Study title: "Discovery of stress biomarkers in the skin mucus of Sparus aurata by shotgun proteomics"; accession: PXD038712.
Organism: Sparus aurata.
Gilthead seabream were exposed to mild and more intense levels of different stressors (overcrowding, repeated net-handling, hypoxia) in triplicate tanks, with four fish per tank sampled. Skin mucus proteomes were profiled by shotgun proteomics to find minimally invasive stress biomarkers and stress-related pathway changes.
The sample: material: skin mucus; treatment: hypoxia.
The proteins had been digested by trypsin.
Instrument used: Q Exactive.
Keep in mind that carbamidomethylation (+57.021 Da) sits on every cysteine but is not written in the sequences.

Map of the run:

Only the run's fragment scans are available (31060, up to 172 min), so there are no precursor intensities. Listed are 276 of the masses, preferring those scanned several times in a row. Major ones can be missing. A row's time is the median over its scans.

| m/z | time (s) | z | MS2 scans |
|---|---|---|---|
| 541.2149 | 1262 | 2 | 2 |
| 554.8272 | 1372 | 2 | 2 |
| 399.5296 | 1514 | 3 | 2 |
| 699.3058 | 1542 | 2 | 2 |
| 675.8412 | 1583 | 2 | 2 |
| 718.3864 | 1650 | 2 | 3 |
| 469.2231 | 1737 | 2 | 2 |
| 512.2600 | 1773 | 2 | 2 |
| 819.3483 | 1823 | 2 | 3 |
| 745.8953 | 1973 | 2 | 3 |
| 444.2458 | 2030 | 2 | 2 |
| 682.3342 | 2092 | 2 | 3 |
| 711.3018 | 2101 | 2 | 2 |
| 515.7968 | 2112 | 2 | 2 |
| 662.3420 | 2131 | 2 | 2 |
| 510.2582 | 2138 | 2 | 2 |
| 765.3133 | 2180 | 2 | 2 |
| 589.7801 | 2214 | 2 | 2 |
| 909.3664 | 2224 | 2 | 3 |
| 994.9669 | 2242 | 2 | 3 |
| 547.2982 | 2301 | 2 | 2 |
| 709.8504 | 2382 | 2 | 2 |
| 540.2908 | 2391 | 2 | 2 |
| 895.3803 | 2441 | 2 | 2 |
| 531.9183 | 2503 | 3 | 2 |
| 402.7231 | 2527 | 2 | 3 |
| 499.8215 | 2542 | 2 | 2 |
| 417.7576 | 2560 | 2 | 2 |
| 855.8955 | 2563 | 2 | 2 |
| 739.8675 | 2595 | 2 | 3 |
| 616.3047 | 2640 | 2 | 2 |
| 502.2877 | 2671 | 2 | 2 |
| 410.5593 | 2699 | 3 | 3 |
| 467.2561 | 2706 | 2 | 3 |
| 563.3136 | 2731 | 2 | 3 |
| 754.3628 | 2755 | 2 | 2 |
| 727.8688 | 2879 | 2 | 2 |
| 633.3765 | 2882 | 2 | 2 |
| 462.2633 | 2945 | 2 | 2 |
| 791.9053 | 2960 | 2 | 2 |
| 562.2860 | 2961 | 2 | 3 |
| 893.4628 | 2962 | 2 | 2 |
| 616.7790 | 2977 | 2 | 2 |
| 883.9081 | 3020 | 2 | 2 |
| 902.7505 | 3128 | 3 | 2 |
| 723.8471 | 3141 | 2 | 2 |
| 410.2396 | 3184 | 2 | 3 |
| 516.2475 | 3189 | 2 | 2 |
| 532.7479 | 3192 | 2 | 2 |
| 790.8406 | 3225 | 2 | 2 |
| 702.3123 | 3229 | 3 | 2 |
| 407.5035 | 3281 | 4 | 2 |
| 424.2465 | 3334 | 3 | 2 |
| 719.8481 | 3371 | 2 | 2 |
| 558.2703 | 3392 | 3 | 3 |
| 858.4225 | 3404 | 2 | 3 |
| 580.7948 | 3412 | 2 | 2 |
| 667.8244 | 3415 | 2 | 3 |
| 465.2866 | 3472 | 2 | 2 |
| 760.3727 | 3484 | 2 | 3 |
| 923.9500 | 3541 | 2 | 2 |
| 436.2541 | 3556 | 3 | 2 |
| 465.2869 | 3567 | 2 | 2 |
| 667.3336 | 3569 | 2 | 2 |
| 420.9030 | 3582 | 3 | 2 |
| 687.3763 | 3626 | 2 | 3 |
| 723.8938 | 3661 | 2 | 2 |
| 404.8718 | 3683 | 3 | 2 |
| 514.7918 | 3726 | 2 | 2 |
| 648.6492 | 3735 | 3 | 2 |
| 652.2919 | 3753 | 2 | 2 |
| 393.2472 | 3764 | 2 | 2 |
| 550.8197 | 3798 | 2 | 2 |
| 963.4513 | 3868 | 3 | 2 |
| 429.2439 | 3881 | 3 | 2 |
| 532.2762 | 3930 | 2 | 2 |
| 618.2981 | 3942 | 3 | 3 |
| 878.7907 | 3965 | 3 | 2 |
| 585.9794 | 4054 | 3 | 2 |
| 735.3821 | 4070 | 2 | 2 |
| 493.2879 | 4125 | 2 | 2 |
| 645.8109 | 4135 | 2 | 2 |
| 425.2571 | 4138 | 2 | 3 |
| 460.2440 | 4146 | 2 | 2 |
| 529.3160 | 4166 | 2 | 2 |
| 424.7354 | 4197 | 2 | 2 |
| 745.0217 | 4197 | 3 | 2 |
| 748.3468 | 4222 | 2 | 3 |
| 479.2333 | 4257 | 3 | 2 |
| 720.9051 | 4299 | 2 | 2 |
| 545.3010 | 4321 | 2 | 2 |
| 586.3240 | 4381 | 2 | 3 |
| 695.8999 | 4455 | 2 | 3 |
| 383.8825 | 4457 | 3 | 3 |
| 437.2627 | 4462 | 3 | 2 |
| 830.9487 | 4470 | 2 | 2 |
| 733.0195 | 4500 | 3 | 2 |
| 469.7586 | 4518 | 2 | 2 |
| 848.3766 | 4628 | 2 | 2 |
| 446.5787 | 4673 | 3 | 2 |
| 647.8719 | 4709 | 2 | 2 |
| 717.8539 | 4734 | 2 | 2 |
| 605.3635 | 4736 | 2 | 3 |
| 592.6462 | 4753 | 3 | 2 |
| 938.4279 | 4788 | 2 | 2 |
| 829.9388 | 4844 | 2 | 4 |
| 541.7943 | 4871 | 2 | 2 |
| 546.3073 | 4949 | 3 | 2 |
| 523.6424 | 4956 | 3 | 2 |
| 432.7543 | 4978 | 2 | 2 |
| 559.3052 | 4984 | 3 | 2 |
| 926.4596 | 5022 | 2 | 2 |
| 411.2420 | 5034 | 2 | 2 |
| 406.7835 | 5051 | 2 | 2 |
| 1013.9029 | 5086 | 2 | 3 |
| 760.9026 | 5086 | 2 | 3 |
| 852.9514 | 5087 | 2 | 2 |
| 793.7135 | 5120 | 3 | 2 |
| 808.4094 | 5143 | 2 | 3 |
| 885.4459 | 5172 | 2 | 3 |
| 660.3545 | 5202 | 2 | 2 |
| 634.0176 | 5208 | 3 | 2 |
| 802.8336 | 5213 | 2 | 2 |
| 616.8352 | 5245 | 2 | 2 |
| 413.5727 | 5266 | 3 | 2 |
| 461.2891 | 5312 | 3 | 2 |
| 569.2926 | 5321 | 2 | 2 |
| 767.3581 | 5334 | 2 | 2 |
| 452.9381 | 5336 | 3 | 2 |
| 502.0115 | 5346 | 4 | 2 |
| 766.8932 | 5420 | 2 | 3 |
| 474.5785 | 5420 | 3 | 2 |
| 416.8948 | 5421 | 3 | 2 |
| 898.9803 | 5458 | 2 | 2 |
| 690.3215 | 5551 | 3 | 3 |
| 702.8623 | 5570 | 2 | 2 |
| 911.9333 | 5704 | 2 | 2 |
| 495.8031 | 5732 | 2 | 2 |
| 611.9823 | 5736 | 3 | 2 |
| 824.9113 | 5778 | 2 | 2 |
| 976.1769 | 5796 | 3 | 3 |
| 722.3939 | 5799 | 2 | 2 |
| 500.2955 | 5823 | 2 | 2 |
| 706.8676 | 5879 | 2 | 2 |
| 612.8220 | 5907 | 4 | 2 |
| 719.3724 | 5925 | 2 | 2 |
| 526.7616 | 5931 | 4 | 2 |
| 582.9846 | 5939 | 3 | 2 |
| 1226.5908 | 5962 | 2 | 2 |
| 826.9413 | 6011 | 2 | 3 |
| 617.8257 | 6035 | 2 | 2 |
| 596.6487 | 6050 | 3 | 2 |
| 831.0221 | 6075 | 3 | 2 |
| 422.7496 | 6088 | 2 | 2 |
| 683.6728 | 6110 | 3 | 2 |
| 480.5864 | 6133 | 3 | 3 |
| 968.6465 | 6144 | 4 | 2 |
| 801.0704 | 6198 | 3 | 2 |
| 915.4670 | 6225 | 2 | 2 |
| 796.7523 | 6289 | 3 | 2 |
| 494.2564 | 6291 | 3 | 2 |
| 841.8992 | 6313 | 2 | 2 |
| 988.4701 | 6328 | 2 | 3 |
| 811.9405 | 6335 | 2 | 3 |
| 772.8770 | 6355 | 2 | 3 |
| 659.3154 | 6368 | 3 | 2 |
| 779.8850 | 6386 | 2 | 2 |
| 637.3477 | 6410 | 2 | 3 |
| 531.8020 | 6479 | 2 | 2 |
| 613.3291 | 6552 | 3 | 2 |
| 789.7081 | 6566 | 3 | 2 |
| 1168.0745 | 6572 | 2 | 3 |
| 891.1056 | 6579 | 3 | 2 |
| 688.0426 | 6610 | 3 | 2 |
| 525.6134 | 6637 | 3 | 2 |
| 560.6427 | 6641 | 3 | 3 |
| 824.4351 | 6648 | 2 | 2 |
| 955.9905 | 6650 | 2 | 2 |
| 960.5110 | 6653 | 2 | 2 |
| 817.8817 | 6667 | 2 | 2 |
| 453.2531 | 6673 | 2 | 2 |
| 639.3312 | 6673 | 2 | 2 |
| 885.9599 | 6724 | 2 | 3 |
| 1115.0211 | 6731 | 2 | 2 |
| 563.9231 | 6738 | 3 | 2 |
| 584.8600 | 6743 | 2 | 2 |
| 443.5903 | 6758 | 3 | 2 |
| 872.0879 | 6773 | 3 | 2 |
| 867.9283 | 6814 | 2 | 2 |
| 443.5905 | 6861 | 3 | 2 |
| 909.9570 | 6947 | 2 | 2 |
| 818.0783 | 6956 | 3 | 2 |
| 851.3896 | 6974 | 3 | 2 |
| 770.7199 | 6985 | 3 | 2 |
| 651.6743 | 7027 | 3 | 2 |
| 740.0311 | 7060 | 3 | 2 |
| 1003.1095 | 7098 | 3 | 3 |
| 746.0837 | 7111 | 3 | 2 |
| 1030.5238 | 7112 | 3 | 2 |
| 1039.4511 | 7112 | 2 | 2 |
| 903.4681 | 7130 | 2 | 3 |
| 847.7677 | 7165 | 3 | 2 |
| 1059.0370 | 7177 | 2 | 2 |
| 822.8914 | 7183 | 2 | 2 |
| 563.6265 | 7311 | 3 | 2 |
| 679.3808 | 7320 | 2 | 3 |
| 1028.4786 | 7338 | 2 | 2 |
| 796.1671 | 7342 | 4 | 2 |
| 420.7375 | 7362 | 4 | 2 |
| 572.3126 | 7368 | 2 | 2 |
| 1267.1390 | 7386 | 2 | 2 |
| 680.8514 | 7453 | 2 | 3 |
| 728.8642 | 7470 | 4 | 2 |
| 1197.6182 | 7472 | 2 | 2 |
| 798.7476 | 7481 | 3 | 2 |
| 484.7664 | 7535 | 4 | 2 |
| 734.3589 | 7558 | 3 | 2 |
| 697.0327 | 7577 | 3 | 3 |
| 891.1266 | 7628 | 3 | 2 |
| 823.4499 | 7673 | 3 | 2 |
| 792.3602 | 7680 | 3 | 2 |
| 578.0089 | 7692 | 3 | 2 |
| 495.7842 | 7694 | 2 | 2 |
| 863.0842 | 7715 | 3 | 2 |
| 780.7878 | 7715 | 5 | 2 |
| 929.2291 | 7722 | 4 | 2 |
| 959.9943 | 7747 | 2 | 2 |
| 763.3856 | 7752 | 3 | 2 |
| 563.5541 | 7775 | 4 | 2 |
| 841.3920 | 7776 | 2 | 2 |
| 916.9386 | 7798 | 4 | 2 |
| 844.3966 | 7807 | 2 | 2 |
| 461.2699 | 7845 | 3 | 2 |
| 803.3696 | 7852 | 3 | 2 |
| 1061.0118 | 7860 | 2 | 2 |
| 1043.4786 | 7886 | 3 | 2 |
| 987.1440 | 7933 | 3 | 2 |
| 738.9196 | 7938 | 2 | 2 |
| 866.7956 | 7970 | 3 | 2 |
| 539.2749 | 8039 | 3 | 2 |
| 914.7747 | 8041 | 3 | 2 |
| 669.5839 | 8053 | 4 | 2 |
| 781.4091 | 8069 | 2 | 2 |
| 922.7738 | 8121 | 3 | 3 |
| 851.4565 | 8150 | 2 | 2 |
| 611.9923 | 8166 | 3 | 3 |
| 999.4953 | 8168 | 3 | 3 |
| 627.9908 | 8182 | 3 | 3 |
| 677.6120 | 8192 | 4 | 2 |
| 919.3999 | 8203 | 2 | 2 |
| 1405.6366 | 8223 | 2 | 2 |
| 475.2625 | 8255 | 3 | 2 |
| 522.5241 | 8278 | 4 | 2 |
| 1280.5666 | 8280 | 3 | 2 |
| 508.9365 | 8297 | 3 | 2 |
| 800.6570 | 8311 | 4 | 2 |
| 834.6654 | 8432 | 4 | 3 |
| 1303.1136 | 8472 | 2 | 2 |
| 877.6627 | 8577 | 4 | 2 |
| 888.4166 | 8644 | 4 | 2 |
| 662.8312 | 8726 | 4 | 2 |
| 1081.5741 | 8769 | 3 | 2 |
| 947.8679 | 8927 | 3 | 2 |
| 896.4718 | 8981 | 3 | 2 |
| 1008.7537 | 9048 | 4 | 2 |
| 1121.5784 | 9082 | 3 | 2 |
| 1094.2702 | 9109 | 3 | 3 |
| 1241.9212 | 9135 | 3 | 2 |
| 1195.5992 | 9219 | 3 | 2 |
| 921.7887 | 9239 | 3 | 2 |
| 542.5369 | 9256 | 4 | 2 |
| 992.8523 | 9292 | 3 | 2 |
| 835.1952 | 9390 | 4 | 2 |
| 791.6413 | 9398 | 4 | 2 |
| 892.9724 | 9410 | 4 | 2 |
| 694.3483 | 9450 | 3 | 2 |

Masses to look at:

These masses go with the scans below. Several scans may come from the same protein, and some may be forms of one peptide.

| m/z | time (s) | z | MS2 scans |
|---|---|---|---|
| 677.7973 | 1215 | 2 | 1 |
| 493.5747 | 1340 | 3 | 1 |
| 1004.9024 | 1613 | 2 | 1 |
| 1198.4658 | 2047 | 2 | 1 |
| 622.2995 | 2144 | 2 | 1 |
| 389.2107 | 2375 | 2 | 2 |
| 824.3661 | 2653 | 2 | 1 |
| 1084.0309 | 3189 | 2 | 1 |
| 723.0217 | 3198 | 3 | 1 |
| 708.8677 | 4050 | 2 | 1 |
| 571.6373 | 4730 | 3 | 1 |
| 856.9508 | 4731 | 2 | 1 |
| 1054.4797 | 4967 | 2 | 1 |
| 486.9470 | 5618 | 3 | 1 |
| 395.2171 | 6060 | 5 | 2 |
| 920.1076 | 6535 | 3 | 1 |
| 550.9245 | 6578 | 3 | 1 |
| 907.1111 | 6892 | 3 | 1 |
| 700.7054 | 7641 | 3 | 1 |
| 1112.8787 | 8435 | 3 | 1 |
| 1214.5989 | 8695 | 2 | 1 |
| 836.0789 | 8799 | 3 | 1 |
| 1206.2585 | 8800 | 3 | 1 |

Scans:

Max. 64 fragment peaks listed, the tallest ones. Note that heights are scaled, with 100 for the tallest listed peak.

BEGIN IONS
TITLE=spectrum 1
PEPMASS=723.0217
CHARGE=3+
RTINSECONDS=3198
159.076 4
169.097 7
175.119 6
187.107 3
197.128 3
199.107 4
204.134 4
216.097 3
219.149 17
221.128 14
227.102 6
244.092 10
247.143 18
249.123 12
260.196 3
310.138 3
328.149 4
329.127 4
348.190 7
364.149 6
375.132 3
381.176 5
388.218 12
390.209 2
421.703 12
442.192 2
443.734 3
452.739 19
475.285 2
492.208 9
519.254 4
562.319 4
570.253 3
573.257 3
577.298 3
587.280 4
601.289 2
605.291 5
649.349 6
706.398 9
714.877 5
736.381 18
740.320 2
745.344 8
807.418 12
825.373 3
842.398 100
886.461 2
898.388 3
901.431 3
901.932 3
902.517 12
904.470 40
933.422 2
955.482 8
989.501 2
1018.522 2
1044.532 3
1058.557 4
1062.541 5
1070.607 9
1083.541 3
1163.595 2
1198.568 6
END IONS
Rank 1: VFTPETNGSATGTPASSSSQLK
Confidence: almost certain
Next best: none close
Source protein: LIM domain and actin binding 1a (lima1a, A0A671V9S8)
Peak annotations: 904.47 y9; 452.74 y9^2; 736.38 y7; 247.14 b2; 219.15 a2; 807.42 y8; 348.19 b3; 649.35 y6; 1062.54 y11; 328.15 internal-TPE; 562.32 y5; 443.73 y9-18^2; 260.20 y2; 901.93 y19-18^2+i; 216.10 internal-GSA; 1044.53 y11-18; 901.43 y19-18^2; 310.14 internal-TPE-18; 475.29 y4; 933.42 b9; 1163.60 y12; 886.46 y9-18; 442.19 internal-PETN
Probable second peptide in the scan: TFDQLPPEESQR, 2+, precursor 723.85. Ions: 175.12 y1; 249.12 b2; 364.15 b3; 390.21 y3; 492.21 b4; 519.25 y4; 605.29 b5; 745.34 y6; 842.40 y7; 955.48 y8; 1083.54 y9; 1198.57 y10

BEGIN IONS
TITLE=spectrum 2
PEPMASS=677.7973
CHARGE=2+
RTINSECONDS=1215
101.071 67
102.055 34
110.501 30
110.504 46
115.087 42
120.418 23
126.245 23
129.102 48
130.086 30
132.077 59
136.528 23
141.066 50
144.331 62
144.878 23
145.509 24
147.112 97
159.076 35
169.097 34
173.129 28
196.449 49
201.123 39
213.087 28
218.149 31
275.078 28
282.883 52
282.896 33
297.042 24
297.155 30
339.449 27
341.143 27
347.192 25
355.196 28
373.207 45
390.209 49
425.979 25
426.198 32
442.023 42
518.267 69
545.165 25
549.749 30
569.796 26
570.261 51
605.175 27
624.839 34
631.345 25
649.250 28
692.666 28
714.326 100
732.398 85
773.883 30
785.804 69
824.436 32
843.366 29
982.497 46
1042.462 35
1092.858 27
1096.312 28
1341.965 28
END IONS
Rank 1: GTDDSM(ox)TLQSQR
Confidence: highly likely
Next best: none close
Source protein: Histone deacetylase complex subunit SAP18 (SAP18, A0A671U8C4)
Peak annotations: 732.40 y6; 518.27 y4; 101.07 imm(Q); 141.07 b2-18; 390.21 y3; 159.08 b2; 631.35 y5

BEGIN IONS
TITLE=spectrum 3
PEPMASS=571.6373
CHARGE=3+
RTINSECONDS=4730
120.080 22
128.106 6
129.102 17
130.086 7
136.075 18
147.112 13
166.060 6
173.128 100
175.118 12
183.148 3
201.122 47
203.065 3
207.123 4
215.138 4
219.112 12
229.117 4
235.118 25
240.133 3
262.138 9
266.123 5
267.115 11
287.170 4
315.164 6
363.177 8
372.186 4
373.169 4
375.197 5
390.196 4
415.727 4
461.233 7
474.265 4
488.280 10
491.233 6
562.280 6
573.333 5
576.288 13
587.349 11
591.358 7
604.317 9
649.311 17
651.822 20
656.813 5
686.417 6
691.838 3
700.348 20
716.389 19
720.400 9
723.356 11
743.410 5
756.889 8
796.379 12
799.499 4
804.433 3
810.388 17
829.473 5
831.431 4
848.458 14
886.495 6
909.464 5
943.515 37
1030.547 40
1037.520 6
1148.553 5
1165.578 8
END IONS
Rank 1: SIIPHQQLFSTAQDK
Confidence: almost certain
Next best: none close
Source protein: Peptide-N(4)-(N-acetyl-beta-glucosaminyl)asparagine amidase (NGLY1, A0A671WCM9)
Peak annotations: 173.13 a2; 201.12 b2; 235.12 internal-PH; 120.08 imm(F); 651.82 y11^2; 700.35 y12^2; 649.31 y6; 129.10 y1-18; 147.11 y1; 796.38 y7; 262.14 y2; 604.32 internal-PHQQL; 1165.58 y10; 756.89 y13^2; 363.18 internal-PHQ; 130.09 y1-17; 461.23 y4; 1037.52 y9; 491.23 internal-PHQQ; 562.28 y5; 909.46 y8; 266.12 internal-HQ; 1148.55 y10-17; 390.20 y3; 373.17 y3-17; 207.12 internal-PH-28; 372.19 y3-18; 691.84 y12-17^2; 804.43 b7

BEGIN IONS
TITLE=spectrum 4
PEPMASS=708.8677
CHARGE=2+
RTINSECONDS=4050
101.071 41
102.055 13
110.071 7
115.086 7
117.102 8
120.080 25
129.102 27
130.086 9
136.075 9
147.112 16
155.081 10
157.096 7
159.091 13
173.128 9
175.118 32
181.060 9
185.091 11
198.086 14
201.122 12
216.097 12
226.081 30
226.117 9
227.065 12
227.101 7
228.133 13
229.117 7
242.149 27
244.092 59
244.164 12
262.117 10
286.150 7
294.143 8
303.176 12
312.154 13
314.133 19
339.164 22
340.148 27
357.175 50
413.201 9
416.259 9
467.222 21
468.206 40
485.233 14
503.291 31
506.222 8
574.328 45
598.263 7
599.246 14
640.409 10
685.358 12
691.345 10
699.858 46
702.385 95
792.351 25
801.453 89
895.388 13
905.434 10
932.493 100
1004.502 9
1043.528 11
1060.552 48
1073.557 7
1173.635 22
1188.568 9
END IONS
Rank 1: QDLQMVQASIQR
Confidence: almost certain
Next best: none close
Source protein: ATPase H+ transporting V1 subunit E1b (atp6v1e1b, A0A671VX59)
Peak annotations: 932.49 y8; 702.39 y6; 801.45 y7; 244.09 b2; 357.18 b3; 1060.55 y9; 699.86 precursor-18^2; 574.33 y5; 101.07 a1; 468.21 b4-17; 175.12 y1; 503.29 y4; 226.08 b2-18; 242.15 internal-LQ; 340.15 b3-17; 1173.64 y10; 339.16 b3-18; 467.22 b4-18; 599.25 b5-17; 485.23 b4; 228.13 internal-VQ; 216.10 a2; 227.07 b2-17; 303.18 y2; 201.12 internal-SI; 685.36 y6-17; 1043.53 y9-17; 416.26 y3; 173.13 internal-SI-28; 286.15 y2-17; 598.26 b5-18; 229.12 internal-DL

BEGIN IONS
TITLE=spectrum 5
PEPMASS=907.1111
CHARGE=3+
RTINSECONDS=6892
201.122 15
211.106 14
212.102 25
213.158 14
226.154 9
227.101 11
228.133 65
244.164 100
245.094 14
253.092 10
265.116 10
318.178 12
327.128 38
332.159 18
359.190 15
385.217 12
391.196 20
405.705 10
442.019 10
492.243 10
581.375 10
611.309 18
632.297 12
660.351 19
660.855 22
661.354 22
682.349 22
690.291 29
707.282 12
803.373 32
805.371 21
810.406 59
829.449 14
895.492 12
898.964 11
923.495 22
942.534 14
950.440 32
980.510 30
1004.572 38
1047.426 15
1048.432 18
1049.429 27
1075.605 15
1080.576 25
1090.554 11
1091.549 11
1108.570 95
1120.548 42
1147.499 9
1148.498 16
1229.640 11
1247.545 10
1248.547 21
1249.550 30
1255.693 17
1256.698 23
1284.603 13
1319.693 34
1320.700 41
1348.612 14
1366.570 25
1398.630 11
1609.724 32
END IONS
Rank 1: not identified

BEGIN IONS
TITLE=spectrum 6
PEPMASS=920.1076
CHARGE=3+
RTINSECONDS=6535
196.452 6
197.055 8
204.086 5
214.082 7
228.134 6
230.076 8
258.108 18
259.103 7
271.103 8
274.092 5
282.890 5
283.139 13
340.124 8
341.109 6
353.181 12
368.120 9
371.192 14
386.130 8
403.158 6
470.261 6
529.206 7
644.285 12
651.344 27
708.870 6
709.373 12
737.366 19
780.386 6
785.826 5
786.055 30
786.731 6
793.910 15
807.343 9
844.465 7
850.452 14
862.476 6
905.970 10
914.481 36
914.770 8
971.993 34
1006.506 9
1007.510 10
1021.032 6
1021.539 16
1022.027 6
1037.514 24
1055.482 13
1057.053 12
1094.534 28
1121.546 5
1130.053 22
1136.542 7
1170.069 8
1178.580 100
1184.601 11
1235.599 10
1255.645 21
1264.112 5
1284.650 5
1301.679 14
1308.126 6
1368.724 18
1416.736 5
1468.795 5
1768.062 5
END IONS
Rank 1: GSSGNPANMDQLLGDGSLAESTPLRDR
Confidence: almost certain
Next best: none close
Source protein: LIM domain and actin binding 1a (lima1a, A0A671V9S8)
Peak annotations: 1178.58 y22^2; 914.48 y17^2; 971.99 y18^2; 1094.53 y20^2; 651.34 y12^2; 1037.51 y19^2; 1130.05 y21^2; 737.37 y14^2; 793.91 y15^2; 850.45 y16^2; 1301.68 y12; 283.14 internal-NPA; 905.97 y17-17^2; 1235.60 y23^2; 230.08 internal-GDG; 1170.07 y22-17^2; 271.10 b4-18; 386.13 b5-17; 214.08 b3-18; 844.47 y7; 259.10 internal-SGN; 529.21 internal-PANMD; 403.16 b5; 470.26 internal-DQLL; 1264.11 y24^2; 1284.65 y12-17; 1121.55 y21-17^2

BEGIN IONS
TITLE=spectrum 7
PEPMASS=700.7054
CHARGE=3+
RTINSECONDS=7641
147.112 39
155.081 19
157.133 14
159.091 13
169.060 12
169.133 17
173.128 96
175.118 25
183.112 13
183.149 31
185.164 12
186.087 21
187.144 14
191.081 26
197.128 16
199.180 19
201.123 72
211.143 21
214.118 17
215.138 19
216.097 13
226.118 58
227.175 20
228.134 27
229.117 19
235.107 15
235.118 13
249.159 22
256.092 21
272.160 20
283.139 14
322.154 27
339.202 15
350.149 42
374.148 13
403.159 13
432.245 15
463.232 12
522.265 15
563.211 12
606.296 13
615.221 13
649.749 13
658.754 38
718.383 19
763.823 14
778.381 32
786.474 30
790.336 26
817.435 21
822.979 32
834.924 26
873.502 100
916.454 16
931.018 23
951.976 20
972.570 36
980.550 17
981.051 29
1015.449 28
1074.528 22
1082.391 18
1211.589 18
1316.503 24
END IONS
Rank 1: VQCSLSDPQLVSGALIDVAK
Confidence: highly likely
Next best: none close
Source protein: Tripartite motif containing 35-12 (A0A671WMY2)
Peak annotations: 873.50 y9; 201.12 y2-17; 147.11 y1; 972.57 y10; 786.47 y8; 1015.45 b9; 228.13 b2; 790.34 b7; 339.20 internal-PQL; 432.25 y4; 216.10 internal-SGA

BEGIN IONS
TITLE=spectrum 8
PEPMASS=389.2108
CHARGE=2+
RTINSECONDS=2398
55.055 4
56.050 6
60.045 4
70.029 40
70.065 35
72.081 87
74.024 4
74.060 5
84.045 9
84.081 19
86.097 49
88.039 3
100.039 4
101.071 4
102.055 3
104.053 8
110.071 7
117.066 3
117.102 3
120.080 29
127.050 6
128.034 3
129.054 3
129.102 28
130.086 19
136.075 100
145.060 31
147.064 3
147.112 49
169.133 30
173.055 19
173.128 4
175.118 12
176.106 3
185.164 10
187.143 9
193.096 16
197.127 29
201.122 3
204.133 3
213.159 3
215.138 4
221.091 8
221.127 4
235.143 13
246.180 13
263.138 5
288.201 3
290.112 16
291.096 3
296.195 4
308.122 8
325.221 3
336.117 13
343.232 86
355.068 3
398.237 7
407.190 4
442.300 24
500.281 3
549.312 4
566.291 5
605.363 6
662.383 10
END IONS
Rank 1: not identified

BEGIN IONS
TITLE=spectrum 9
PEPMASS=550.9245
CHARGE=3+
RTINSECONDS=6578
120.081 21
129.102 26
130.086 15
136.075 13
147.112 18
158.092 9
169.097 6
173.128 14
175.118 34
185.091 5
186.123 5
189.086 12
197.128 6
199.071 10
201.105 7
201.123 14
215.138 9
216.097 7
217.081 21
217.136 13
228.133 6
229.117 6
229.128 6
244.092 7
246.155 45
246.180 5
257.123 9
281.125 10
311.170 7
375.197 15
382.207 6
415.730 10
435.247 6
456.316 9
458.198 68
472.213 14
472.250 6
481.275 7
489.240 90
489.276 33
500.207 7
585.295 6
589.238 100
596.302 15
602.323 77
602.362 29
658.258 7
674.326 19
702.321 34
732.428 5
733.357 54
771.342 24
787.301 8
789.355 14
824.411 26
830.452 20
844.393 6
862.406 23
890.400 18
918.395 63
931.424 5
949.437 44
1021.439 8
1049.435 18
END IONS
Rank 1: ARDDMISEMLNEAR
Confidence: almost certain
Next best: none close
Source protein: ATPase H+ transporting V1 subunit E1b (atp6v1e1b, A0A671VX59)
Peak annotations: 589.24 b5; 489.24 y4; 602.32 y5; 458.20 b4; 918.40 b8; 733.36 y6; 246.16 y2; 949.44 y8; 702.32 b6; 175.12 y1; 771.34 b7-18; 862.41 y7; 217.08 internal-SE; 674.33 a6; 1049.44 b9; 890.40 a8; 375.20 y3; 472.21 y4-17; 789.36 b7; 201.12 internal-IS; 173.13 internal-IS-28; 189.09 internal-SE-28; 199.07 internal-SE-18; 158.09 y1-17; 1021.44 a9; 216.10 internal-NE-28; 244.09 internal-NE; 844.39 y7-18; 585.30 y5-17; 229.13 y2-17; 228.13 internal-LN; 931.42 y8-18

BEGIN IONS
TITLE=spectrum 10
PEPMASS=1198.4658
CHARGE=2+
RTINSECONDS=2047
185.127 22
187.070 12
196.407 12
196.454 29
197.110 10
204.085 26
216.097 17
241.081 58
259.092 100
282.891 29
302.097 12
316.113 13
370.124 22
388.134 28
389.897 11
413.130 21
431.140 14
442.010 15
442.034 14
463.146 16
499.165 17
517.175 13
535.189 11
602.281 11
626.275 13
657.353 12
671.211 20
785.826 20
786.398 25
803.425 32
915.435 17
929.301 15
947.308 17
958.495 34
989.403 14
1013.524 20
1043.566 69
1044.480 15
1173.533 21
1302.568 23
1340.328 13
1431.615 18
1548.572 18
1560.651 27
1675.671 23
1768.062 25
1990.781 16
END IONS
Rank 1: AISQKEEEEEEEEDGEEEEE
Confidence: almost certain
Next best: none close
Source protein: Interferon-induced protein 35 (IFI35, A0A671X926)
Peak annotations: 259.09 y2-18; 388.13 y3-18; 1560.65 b13; 786.40 b7; 1675.67 b14; 1302.57 b11; 185.13 b2; 1173.53 b10; 1431.62 b12; 915.44 b8; 947.31 y8-18; 1990.78 b17; 1044.48 b9; 431.14 internal-EEDG; 316.11 internal-GEE; 517.18 y4-18; 657.35 b6; 302.10 internal-EDG; 535.19 y4

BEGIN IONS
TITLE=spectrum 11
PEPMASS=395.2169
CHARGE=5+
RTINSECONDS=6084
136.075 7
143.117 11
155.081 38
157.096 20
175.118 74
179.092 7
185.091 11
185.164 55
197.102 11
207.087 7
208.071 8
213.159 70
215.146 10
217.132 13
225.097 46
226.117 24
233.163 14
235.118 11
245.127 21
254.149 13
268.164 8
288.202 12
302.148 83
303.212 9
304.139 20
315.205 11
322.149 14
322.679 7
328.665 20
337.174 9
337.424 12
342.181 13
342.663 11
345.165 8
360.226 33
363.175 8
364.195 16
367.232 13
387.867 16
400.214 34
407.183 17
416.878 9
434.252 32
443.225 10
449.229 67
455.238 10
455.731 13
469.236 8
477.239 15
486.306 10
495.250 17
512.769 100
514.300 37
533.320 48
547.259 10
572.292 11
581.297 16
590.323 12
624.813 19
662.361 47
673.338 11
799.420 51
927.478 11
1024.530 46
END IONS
Rank 1: VIFPGLPSHPQHEVMKR
Confidence: almost certain
Next best: none close
Source protein: Cystathionine gamma-lyase (CTH, A0A671Z3I2)
Peak annotations: 512.77 y8^2; 302.15 internal-FPG; 175.12 y1; 213.16 b2; 449.23 y11^3; 185.16 a2; 799.42 y6; 533.32 y4; 662.36 y5; 1024.53 y8; 225.10 internal-SH; 155.08 internal-PG; 514.30 b5; 400.21 y6^2; 360.23 b3; 434.25 y3; 226.12 internal-PQ; 245.13 internal-FP; 304.14 internal-PSH-18; 157.10 internal-PS-28; 624.81 y10^2; 581.30 y9^2; 387.87 y9^3; 322.15 internal-PSH; 455.73 y7-17^2; 217.13 internal-FP-28; 342.18 y8^3; 927.48 y7; 572.29 y9-18^2; 185.09 internal-PS; 197.10 internal-SH-28; 235.12 internal-HP; 673.34 y11^2; 547.26 internal-PSHPQ; 486.31 a5; 455.24 y7-18^2; 416.88 y10^3; 303.21 y2; 363.18 internal-HPQ; 268.16 internal-PGL; 322.68 y5-18^2; 207.09 internal-SH-18

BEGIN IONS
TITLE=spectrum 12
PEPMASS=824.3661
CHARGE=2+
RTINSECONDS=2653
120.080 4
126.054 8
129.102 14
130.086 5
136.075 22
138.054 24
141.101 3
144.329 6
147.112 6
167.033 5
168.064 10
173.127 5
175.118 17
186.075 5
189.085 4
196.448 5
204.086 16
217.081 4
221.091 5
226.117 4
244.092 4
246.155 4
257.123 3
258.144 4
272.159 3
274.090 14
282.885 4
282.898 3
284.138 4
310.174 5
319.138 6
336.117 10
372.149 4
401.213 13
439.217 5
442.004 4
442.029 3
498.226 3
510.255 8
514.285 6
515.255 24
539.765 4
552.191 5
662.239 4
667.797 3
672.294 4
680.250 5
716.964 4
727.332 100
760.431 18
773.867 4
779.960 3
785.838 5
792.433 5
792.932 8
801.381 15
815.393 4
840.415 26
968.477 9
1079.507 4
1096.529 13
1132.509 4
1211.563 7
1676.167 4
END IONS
Rank 1: YGDTDQQLPDNPER
Confidence: almost certain
Next best: none close
Source protein: a variant or close relative of Tripartite motif containing 35-12 (A0A671WMY2)
Peak annotations: 727.33 y6; 840.42 y7; 515.26 y4; 136.08 imm(Y); 175.12 y1; 1096.53 y9; 401.21 y3; 336.12 b3; 968.48 y8; 1211.56 y10; 221.09 b2; 552.19 b5; 680.25 b6; 1079.51 y9-17; 244.09 internal-DQ; 189.09 internal-DT-28; 372.15 internal-DQQ; 662.24 b6-18; 217.08 internal-DT; 539.77 y9-18^2; 257.12 internal-QQ; 498.23 y4-17

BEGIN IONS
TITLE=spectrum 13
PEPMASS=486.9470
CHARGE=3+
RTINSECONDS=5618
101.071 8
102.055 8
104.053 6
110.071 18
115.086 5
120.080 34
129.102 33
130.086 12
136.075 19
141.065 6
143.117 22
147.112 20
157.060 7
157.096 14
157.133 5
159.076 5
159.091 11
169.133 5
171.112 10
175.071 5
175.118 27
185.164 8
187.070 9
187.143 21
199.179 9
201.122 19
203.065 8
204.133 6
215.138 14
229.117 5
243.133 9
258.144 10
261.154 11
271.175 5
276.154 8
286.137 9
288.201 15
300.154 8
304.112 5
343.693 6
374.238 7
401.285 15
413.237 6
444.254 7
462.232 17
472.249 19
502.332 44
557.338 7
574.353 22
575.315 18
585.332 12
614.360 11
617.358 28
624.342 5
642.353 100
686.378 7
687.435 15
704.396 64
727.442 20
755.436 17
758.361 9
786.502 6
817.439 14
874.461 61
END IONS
Rank 1: ERSVLGISDTLIR
Confidence: almost certain
Next best: none close
Source protein: Cystathionine gamma-lyase (CTH, A0A671Z3I2)
Peak annotations: 642.35 b6; 704.40 y6; 502.33 y4; 617.36 y5; 175.12 y1; 727.44 a7; 472.25 b4; 755.44 b7; 288.20 y2; 401.29 y3; 585.33 b5; 614.36 a6; 258.14 internal-GIS; 102.06 a1; 444.25 a4; 686.38 y6-18; 557.34 a5; 343.69 y6-18^2; 271.18 y2-17; 304.11 internal-SDT; 624.34 b6-18

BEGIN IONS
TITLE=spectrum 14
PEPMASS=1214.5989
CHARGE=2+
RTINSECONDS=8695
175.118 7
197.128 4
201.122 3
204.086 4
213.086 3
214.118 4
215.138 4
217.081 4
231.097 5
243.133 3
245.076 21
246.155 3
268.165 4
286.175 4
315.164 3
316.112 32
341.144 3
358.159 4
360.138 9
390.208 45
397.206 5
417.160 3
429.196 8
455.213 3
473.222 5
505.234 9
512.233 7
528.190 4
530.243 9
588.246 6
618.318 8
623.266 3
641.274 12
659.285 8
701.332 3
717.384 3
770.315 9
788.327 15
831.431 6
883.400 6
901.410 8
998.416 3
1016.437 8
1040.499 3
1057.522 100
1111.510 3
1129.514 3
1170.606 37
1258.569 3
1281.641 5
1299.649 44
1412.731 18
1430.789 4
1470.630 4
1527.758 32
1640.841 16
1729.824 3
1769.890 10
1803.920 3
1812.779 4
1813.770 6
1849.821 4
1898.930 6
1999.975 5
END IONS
Rank 1: DEALTEEIDIELPENVIDGSAR
Confidence: highly likely
Next best: none close
Source protein: Uncharacterized protein (LOC115568978, A0A671UC62)
Peak annotations: 1057.52 y10; 390.21 y4; 1299.65 y12; 1170.61 y11; 316.11 b3; 1527.76 y14; 245.08 b2; 1412.73 y13; 1640.84 y15; 788.33 b7; 641.27 b6-18; 1769.89 y16; 505.23 y5; 770.32 b7-18; 530.24 b5; 360.14 internal-TEE; 1016.44 b9; 429.20 b4; 618.32 y6; 659.29 b6; 901.41 b8; 512.23 b5-18; 175.12 y1; 883.40 b8-18; 831.43 y8; 1898.93 y17; 231.10 internal-TE; 473.22 internal-LTEE; 1999.98 y18; 1281.64 y12-18; 217.08 a2; 197.13 internal-LT-18; 268.17 internal-ALT-18; 358.16 internal-EID; 215.14 internal-LT; 286.18 internal-ALT; 214.12 internal-NV; 1129.51 b10; 1040.50 y10-17; 1111.51 b10-18; 213.09 internal-TE-18; 246.16 y2; 717.38 y7; 243.13 internal-EI; 341.14 internal-PEN; 1258.57 b11

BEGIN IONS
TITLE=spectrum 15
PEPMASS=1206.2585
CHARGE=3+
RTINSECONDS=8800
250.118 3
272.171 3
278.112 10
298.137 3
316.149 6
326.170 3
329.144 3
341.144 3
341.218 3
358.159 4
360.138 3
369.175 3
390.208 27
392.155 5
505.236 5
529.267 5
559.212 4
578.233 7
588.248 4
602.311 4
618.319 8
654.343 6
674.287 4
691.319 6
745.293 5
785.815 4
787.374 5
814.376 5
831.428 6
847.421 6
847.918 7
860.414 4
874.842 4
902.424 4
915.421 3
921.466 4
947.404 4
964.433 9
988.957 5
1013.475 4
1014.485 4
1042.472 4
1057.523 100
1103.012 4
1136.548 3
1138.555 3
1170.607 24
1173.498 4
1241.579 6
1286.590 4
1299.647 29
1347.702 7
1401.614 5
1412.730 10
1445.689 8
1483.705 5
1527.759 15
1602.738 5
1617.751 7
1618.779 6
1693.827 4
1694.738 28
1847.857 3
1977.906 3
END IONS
Compared with scan 14, this peptide measures about 1188.57 Da heavier. Recurring here: scan 14's y5, y6, y8, y10, y11, y12, y13 and y14. Moved by the same mass: that scan's b6 to 1847.86 (b15 here).
Rank 1: NYNWLLCPKDEALTEEIDIELPENVIDGSAR
Confidence: almost certain
Next best: none close
Source protein: Uncharacterized protein (LOC115568978, A0A671UC62)
Peak annotations: 1057.52 y10; 1299.65 y12; 390.21 y4; 1170.61 y11; 1527.76 y14; 278.11 b2; 1412.73 y13; 964.43 b7; 618.32 y6; 578.23 b4; 691.32 b5; 654.34 internal-PKDEAL; 831.43 y8; 787.37 b6-17; 505.24 y5; 392.16 b3; 988.96 b16^2; 529.27 y10^2; 947.40 b7-17; 1286.59 b10-18; 358.16 internal-EID; 1103.01 b18^2; 674.29 b5-17; 341.14 internal-PEN; 360.14 internal-TEE; 915.42 b15-18^2; 1847.86 b15; 250.12 a2

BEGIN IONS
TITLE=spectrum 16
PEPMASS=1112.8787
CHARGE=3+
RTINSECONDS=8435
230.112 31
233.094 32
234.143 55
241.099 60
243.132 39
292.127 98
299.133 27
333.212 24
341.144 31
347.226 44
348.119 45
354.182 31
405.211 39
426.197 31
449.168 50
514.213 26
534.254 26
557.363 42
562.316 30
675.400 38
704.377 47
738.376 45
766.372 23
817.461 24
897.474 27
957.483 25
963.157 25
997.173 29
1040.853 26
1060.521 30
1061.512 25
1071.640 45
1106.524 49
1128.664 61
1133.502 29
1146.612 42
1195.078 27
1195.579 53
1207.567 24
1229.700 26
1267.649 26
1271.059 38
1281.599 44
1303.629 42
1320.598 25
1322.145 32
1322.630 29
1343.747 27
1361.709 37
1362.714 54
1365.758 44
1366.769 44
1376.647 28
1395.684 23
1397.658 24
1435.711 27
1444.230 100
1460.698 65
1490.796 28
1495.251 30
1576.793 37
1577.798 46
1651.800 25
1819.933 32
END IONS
Rank 1: SEMTPEELQKR(cit)EEEEFNTGPLSVLTQSVK
Confidence: less likely
Next best: SEMTPEELQKREEEEFNTGPLSVLTQSVK at M+1 (less likely)
The extra dalton could be deamidation or an isotope peak.
Source protein: Small nuclear ribonucleoprotein Sm D2 (SNRPD2, A0A671V2R7), if the peptide is right
Peak annotations (first sequence): 1128.66 y11; 449.17 b4; 1071.64 y10; 348.12 b3; 675.40 y6; 1495.25 y26^2; 562.32 y5; 1133.50 b19^2; 997.17 y26^3; 1322.63 b23-18^2; 1490.80 y14; 1435.71 y25-18^2; 1343.75 y13; 1229.70 y12; 1040.85 y27^3; 333.21 y3

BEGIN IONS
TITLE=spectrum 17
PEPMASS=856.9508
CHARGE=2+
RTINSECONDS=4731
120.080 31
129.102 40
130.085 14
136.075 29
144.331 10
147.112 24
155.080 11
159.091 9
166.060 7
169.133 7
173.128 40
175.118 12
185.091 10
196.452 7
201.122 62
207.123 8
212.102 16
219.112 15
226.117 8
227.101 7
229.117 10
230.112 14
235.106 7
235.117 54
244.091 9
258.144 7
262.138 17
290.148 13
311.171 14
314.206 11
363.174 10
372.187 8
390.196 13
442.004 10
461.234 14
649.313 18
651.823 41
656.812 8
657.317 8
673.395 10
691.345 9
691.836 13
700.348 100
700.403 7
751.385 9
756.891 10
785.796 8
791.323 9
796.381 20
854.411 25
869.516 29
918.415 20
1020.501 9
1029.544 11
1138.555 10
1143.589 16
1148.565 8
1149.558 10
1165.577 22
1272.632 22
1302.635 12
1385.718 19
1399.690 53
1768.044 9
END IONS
Same neutral mass as scan 3, at another charge and at about the same time. The peaks in common include scan 3's y3, y4, y6, y7, y10, y11^2, y12^2 and y13^2.
Rank 1: SIIPHQQLFSTAQDK
Confidence: almost certain
Next best: none close
Source protein: Peptide-N(4)-(N-acetyl-beta-glucosaminyl)asparagine amidase (NGLY1, A0A671WCM9)
Peak annotations: 700.35 y12^2; 201.12 b2; 235.12 internal-PH; 1399.69 y12; 651.82 y11^2; 129.10 y1-18; 173.13 a2; 120.08 imm(F); 147.11 y1; 1165.58 y10; 796.38 y7; 649.31 y6; 262.14 y2; 130.09 y1-17; 461.23 y4; 691.84 y12-17^2; 390.20 y3; 1302.64 y11; 314.21 b3; 363.17 internal-PHQ; 756.89 y13^2; 691.35 y12-18^2; 244.09 internal-QD; 1020.50 y9-17; 751.39 internal-PHQQLF; 372.19 y3-18; 207.12 internal-PH-28; 235.11 internal-FS
Probable second peptide in the scan: GATVIENCPVTGIQVR, 2+, precursor 857.45. Ions: 175.12 y1; 230.11 b3; 673.40 y6; 869.52 y8; 1029.54 y9; 1143.59 y10; 1272.63 y11; 1385.72 y12

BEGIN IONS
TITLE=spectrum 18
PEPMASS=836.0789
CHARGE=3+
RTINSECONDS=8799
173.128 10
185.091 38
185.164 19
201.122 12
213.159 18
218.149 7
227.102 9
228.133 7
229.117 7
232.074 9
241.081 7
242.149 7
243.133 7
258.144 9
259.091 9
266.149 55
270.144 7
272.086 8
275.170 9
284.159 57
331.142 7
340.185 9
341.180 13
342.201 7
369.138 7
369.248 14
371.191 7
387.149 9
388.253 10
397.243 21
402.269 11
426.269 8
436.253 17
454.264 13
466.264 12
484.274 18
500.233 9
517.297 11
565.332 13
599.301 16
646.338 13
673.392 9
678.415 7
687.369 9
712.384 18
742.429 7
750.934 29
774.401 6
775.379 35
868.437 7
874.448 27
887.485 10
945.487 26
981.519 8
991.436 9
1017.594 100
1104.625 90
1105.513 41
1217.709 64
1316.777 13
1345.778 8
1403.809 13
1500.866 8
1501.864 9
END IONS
Rank 1: VIEEQISSLSDSICAVEEELQK
Confidence: almost certain
Next best: none close
Source protein: Tripartite motif containing 35-12 (A0A671WMY2)
Peak annotations: 1105.51 y9; 775.38 y6; 874.45 y7; 945.49 y8; 185.16 a2; 712.38 b6; 213.16 b2; 599.30 b5; 646.34 y5; 517.30 y4; 388.25 y3; 387.15 internal-EEQ; 258.14 y2-17; 275.17 y2; 500.23 internal-IEEQ; 981.52 b9-18; 369.14 internal-EEQ-18; 868.44 b8-18; 331.14 internal-CAV; 371.19 internal-EQI; 342.20 b3

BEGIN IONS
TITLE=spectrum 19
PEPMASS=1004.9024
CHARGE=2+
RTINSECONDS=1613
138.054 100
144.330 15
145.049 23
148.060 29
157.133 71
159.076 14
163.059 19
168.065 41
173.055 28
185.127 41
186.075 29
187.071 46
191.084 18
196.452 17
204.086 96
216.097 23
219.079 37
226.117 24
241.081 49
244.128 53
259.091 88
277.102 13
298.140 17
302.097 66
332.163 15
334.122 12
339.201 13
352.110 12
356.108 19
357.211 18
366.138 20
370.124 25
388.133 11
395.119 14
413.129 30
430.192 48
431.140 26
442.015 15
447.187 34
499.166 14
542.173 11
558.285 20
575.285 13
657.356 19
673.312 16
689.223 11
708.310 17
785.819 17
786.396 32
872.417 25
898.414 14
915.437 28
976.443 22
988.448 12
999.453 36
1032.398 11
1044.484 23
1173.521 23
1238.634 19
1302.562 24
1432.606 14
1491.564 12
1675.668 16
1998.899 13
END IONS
Relative to scan 10, the neutral mass is about 387.13 Da lighter. Shared peaks include that scan's b2, b6, b7, b8, b9, b10, b11 and b14. Moved by the same mass: scan 10's y4 to 148.06 (y1 here).
Rank 1: AISQKEEEEEEEEDGEE
Confidence: almost certain
Next best: none close
Source protein: Interferon-induced protein 35 (IFI35, A0A671X926)
Peak annotations: 259.09 y2-18; 157.13 a2; 302.10 internal-EDG; 185.13 b2; 786.40 b7; 148.06 y1; 915.44 b8; 431.14 y4-18; 370.12 internal-EEE-18; 1302.56 b11; 1173.52 b10; 1044.48 b9; 657.36 b6; 1675.67 b14; 898.41 b8-17; 277.10 y2; 334.12 y3; 689.22 y6-18; 388.13 internal-EEE

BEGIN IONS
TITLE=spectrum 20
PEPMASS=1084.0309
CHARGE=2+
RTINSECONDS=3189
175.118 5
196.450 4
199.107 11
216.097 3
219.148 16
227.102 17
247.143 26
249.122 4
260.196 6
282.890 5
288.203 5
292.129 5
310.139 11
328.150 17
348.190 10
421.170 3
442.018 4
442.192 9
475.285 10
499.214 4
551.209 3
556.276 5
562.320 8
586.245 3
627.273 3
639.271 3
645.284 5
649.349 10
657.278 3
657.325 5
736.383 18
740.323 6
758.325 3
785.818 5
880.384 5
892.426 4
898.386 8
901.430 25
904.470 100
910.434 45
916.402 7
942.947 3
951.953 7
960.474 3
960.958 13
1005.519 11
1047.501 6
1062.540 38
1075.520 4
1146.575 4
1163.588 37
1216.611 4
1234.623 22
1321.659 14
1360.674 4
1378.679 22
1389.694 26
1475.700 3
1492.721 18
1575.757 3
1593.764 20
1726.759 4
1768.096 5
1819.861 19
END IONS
The same neutral mass as scan 1, at another charge and at about the same time. Shared peaks include scan 1's y2, y4, y5, y6, y7, y9, y11 and y12.
Rank 1: VFTPETNGSATGTPASSSSQLK
Confidence: almost certain
Next best: none close
Source protein: LIM domain and actin binding 1a (lima1a, A0A671V9S8)
Peak annotations: 904.47 y9; 910.43 y19^2; 1062.54 y11; 1163.59 y12; 247.14 b2; 901.43 y19-18^2; 1234.62 y13; 1378.68 y15; 1593.76 y17; 1819.86 y19; 1492.72 y16; 736.38 y7; 328.15 internal-TPE; 227.10 internal-PE; 219.15 a2; 1321.66 y14; 960.96 y20^2; 199.11 internal-TP; 310.14 internal-TPE-18; 1005.52 y10; 348.19 b3; 475.29 y4; 649.35 y6; 442.19 internal-PETN; 562.32 y5; 916.40 b9-17; 951.95 y20-18^2; 260.20 y2; 657.33 b6-18; 556.28 b5-18; 1216.61 y13-18; 1075.52 precursor-17^2; 249.12 internal-FT; 499.21 internal-PETNG; 1360.67 y15-18; 586.25 internal-PETNGS; 1475.70 y16-17; 216.10 internal-TN; 1575.76 y17-18

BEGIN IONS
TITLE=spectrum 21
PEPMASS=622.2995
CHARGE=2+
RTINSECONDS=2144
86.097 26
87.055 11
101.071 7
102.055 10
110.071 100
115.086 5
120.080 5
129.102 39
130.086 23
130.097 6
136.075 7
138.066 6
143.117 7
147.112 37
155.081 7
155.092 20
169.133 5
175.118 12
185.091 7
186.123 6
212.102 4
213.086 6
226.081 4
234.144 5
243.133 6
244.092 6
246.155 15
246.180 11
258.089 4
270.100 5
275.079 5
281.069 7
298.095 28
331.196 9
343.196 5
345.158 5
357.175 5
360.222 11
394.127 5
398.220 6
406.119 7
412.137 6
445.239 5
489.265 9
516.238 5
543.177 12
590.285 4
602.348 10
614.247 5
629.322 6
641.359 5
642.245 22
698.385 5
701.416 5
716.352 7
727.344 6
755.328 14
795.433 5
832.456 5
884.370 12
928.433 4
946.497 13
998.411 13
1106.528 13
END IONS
Rank 1: HCNMVLENVK
Confidence: almost certain
Next best: none close
Source protein: Small nuclear ribonucleoprotein Sm D2 (SNRPD2, A0A671V2R7)
Peak annotations: 110.07 imm(H); 129.10 y1-18; 147.11 y1; 298.10 b2; 86.10 imm(L/I); 130.09 y1-17; 642.25 b5; 755.33 b6; 1106.53 y9; 998.41 b8; 946.50 y8; 884.37 b7; 543.18 b4; 87.06 imm(N); 360.22 y3; 246.18 y2; 102.06 imm(E); 602.35 y5; 489.27 y4; 406.12 internal-CNM; 244.09 internal-EN; 412.14 b3; 243.13 internal-LE; 701.42 y6; 270.10 a2; 394.13 b3-18; 345.16 internal-NMV; 357.18 internal-LEN; 275.08 internal-CN; 343.20 y3-17; 832.46 y7; 614.25 a5; 226.08 internal-EN-18

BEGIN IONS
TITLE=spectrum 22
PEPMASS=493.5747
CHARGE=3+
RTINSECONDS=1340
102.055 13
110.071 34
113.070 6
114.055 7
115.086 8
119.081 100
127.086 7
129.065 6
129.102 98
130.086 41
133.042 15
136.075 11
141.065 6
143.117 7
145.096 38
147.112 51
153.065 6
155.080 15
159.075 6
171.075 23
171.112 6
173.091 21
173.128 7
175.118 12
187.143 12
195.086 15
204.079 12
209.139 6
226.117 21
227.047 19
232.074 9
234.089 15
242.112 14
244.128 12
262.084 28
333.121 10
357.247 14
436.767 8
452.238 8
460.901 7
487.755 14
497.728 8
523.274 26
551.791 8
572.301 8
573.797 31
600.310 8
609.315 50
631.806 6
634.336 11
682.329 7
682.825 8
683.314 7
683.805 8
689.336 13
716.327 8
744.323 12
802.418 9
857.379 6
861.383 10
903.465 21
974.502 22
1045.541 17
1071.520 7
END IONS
Rank 1: TCATAATCREPLK
Confidence: almost certain
Next best: none close
Source protein: UPAR/Ly6 domain-containing protein (LOC115581133, A0A671U5D5)
Peak annotations: 129.10 y1-18; 147.11 y1; 609.32 y11^2; 130.09 y1-17; 573.80 y10^2; 262.08 b2; 523.27 y9^2; 974.50 y8; 903.47 y7; 226.12 internal-ATA-18; 1045.54 y9; 133.04 imm(C(cam)); 234.09 a2; 487.76 y8^2; 357.25 y3; 689.34 y12^2; 102.06 imm(E); 244.13 internal-ATA; 333.12 b3; 802.42 y6; 452.24 y7^2; 600.31 y11-18^2

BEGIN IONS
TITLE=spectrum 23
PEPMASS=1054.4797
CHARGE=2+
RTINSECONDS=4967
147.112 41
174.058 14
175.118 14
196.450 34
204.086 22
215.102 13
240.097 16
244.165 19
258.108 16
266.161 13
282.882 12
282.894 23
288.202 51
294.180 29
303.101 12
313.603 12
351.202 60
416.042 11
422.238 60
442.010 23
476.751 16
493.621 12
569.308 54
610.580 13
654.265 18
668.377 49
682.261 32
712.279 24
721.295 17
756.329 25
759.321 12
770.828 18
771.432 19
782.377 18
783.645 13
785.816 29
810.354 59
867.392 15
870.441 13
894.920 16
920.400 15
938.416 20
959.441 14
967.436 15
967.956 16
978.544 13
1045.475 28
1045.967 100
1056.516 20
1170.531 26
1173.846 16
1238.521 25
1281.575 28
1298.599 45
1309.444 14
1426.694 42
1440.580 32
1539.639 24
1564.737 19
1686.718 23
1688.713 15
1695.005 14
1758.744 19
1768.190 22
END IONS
Rank 1: (ac)-MEQNHKQDGQSDVFAGFK
Confidence: almost certain
Next best: none close
Source protein: Cystathionine gamma-lyase (CTH, A0A671Z3I2)
Peak annotations: 1045.97 precursor-17^2; 422.24 y4; 351.20 y3; 810.35 b6; 569.31 y5; 668.38 y6; 1298.60 y12; 1426.69 y13; 147.11 y1; 682.26 b5; 1440.58 b12; 294.18 y2; 1281.58 y12-17; 1045.48 precursor-18^2; 1170.53 y11; 1238.52 b10; 1539.64 b13; 712.28 b12-17^2; 1686.72 b14; 938.42 b7; 782.38 y14^2; 654.27 a5; 894.92 y16-17^2; 967.96 y17^2; 240.10 internal-EQ-18; 258.11 internal-EQ; 920.40 b7-18; 959.44 y17-17^2; 174.06 b1; 215.10 internal-DV; 870.44 y8; 266.16 internal-HK; 303.10 b2

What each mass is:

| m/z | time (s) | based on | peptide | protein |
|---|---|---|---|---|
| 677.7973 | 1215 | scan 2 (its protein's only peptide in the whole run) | GTDDSM(ox)TLQSQR | SAP18 (rests on one peptide) |
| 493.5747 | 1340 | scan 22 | TCATAATCREPLK | UPAR/Ly6 domain-containing protein (A0A671U5D5) |
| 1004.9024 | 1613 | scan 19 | AISQKEEEEEEEEDGEE | IFI35 |
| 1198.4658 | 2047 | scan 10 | AISQKEEEEEEEEDGEEEEE | IFI35 |
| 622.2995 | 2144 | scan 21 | HCNMVLENVK | SNRPD2 |
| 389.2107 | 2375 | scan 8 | unassigned | - |
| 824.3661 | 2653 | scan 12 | YGDTDQQLPDNPER | a variant or close relative of Tripartite motif containing 35-12 (A0A671WMY2) |
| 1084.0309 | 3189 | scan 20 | VFTPETNGSATGTPASSSSQLK | lima1a |
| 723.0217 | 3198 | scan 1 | VFTPETNGSATGTPASSSSQLK | lima1a |
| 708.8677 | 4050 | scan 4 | QDLQMVQASIQR | atp6v1e1b |
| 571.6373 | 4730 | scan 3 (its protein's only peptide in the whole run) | SIIPHQQLFSTAQDK | NGLY1 (rests on one peptide) |
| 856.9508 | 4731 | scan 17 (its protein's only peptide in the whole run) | SIIPHQQLFSTAQDK | NGLY1 (rests on one peptide) |
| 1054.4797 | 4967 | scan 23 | (ac)-MEQNHKQDGQSDVFAGFK | CTH |
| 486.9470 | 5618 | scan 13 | ERSVLGISDTLIR | CTH |
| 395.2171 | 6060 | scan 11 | VIFPGLPSHPQHEVMKR | CTH |
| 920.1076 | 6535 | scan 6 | GSSGNPANMDQLLGDGSLAESTPLRDR | lima1a |
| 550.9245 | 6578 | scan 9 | ARDDMISEMLNEAR | atp6v1e1b |
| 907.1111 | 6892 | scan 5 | unassigned | - |
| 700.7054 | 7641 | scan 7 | VQCSLSDPQLVSGALIDVAK | Tripartite motif containing 35-12 (A0A671WMY2) |
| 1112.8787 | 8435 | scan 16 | SEMTPEELQKR(cit)EEEEFNTGPLSVLTQSVK (only a guess) | SNRPD2, if the peptide is right |
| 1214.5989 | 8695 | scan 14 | DEALTEEIDIELPENVIDGSAR | Uncharacterized protein (A0A671UC62) |
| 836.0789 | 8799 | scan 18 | VIEEQISSLSDSICAVEEELQK | Tripartite motif containing 35-12 (A0A671WMY2) |
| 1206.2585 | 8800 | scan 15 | NYNWLLCPKDEALTEEIDIELPENVIDGSAR | Uncharacterized protein (A0A671UC62) |

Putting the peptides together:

- Scans 1, 6 and 20: 2 peptides of LIM domain and actin binding 1a (lima1a, A0A671V9S8). These scans cover residues 185-211 and 263-284 of its 687 residues.
- Scans 4 and 9: 2 peptides of ATPase H+ transporting V1 subunit E1b (atp6v1e1b, A0A671VX59). These scans cover residues 86-99 and 182-193 of its 269 residues.
- Scans 7, 12 and 18: 3 peptides of Tripartite motif containing 35-12 (A0A671WMY2) or of its close relatives.
- Scans 10 and 19: 2 peptides of Interferon-induced protein 35 (IFI35, A0A671X926). These scans cover residues 363-382 of its 383 residues.
- Scans 11, 13 and 23: 3 peptides of Cystathionine gamma-lyase (CTH, A0A671Z3I2). These scans cover residues 1-18, 296-312 and 370-382 of its 461 residues.
- Scans 14 and 15: 2 peptides of Uncharacterized protein (LOC115568978, A0A671UC62). These scans cover residues 883-913 of its 1398 residues.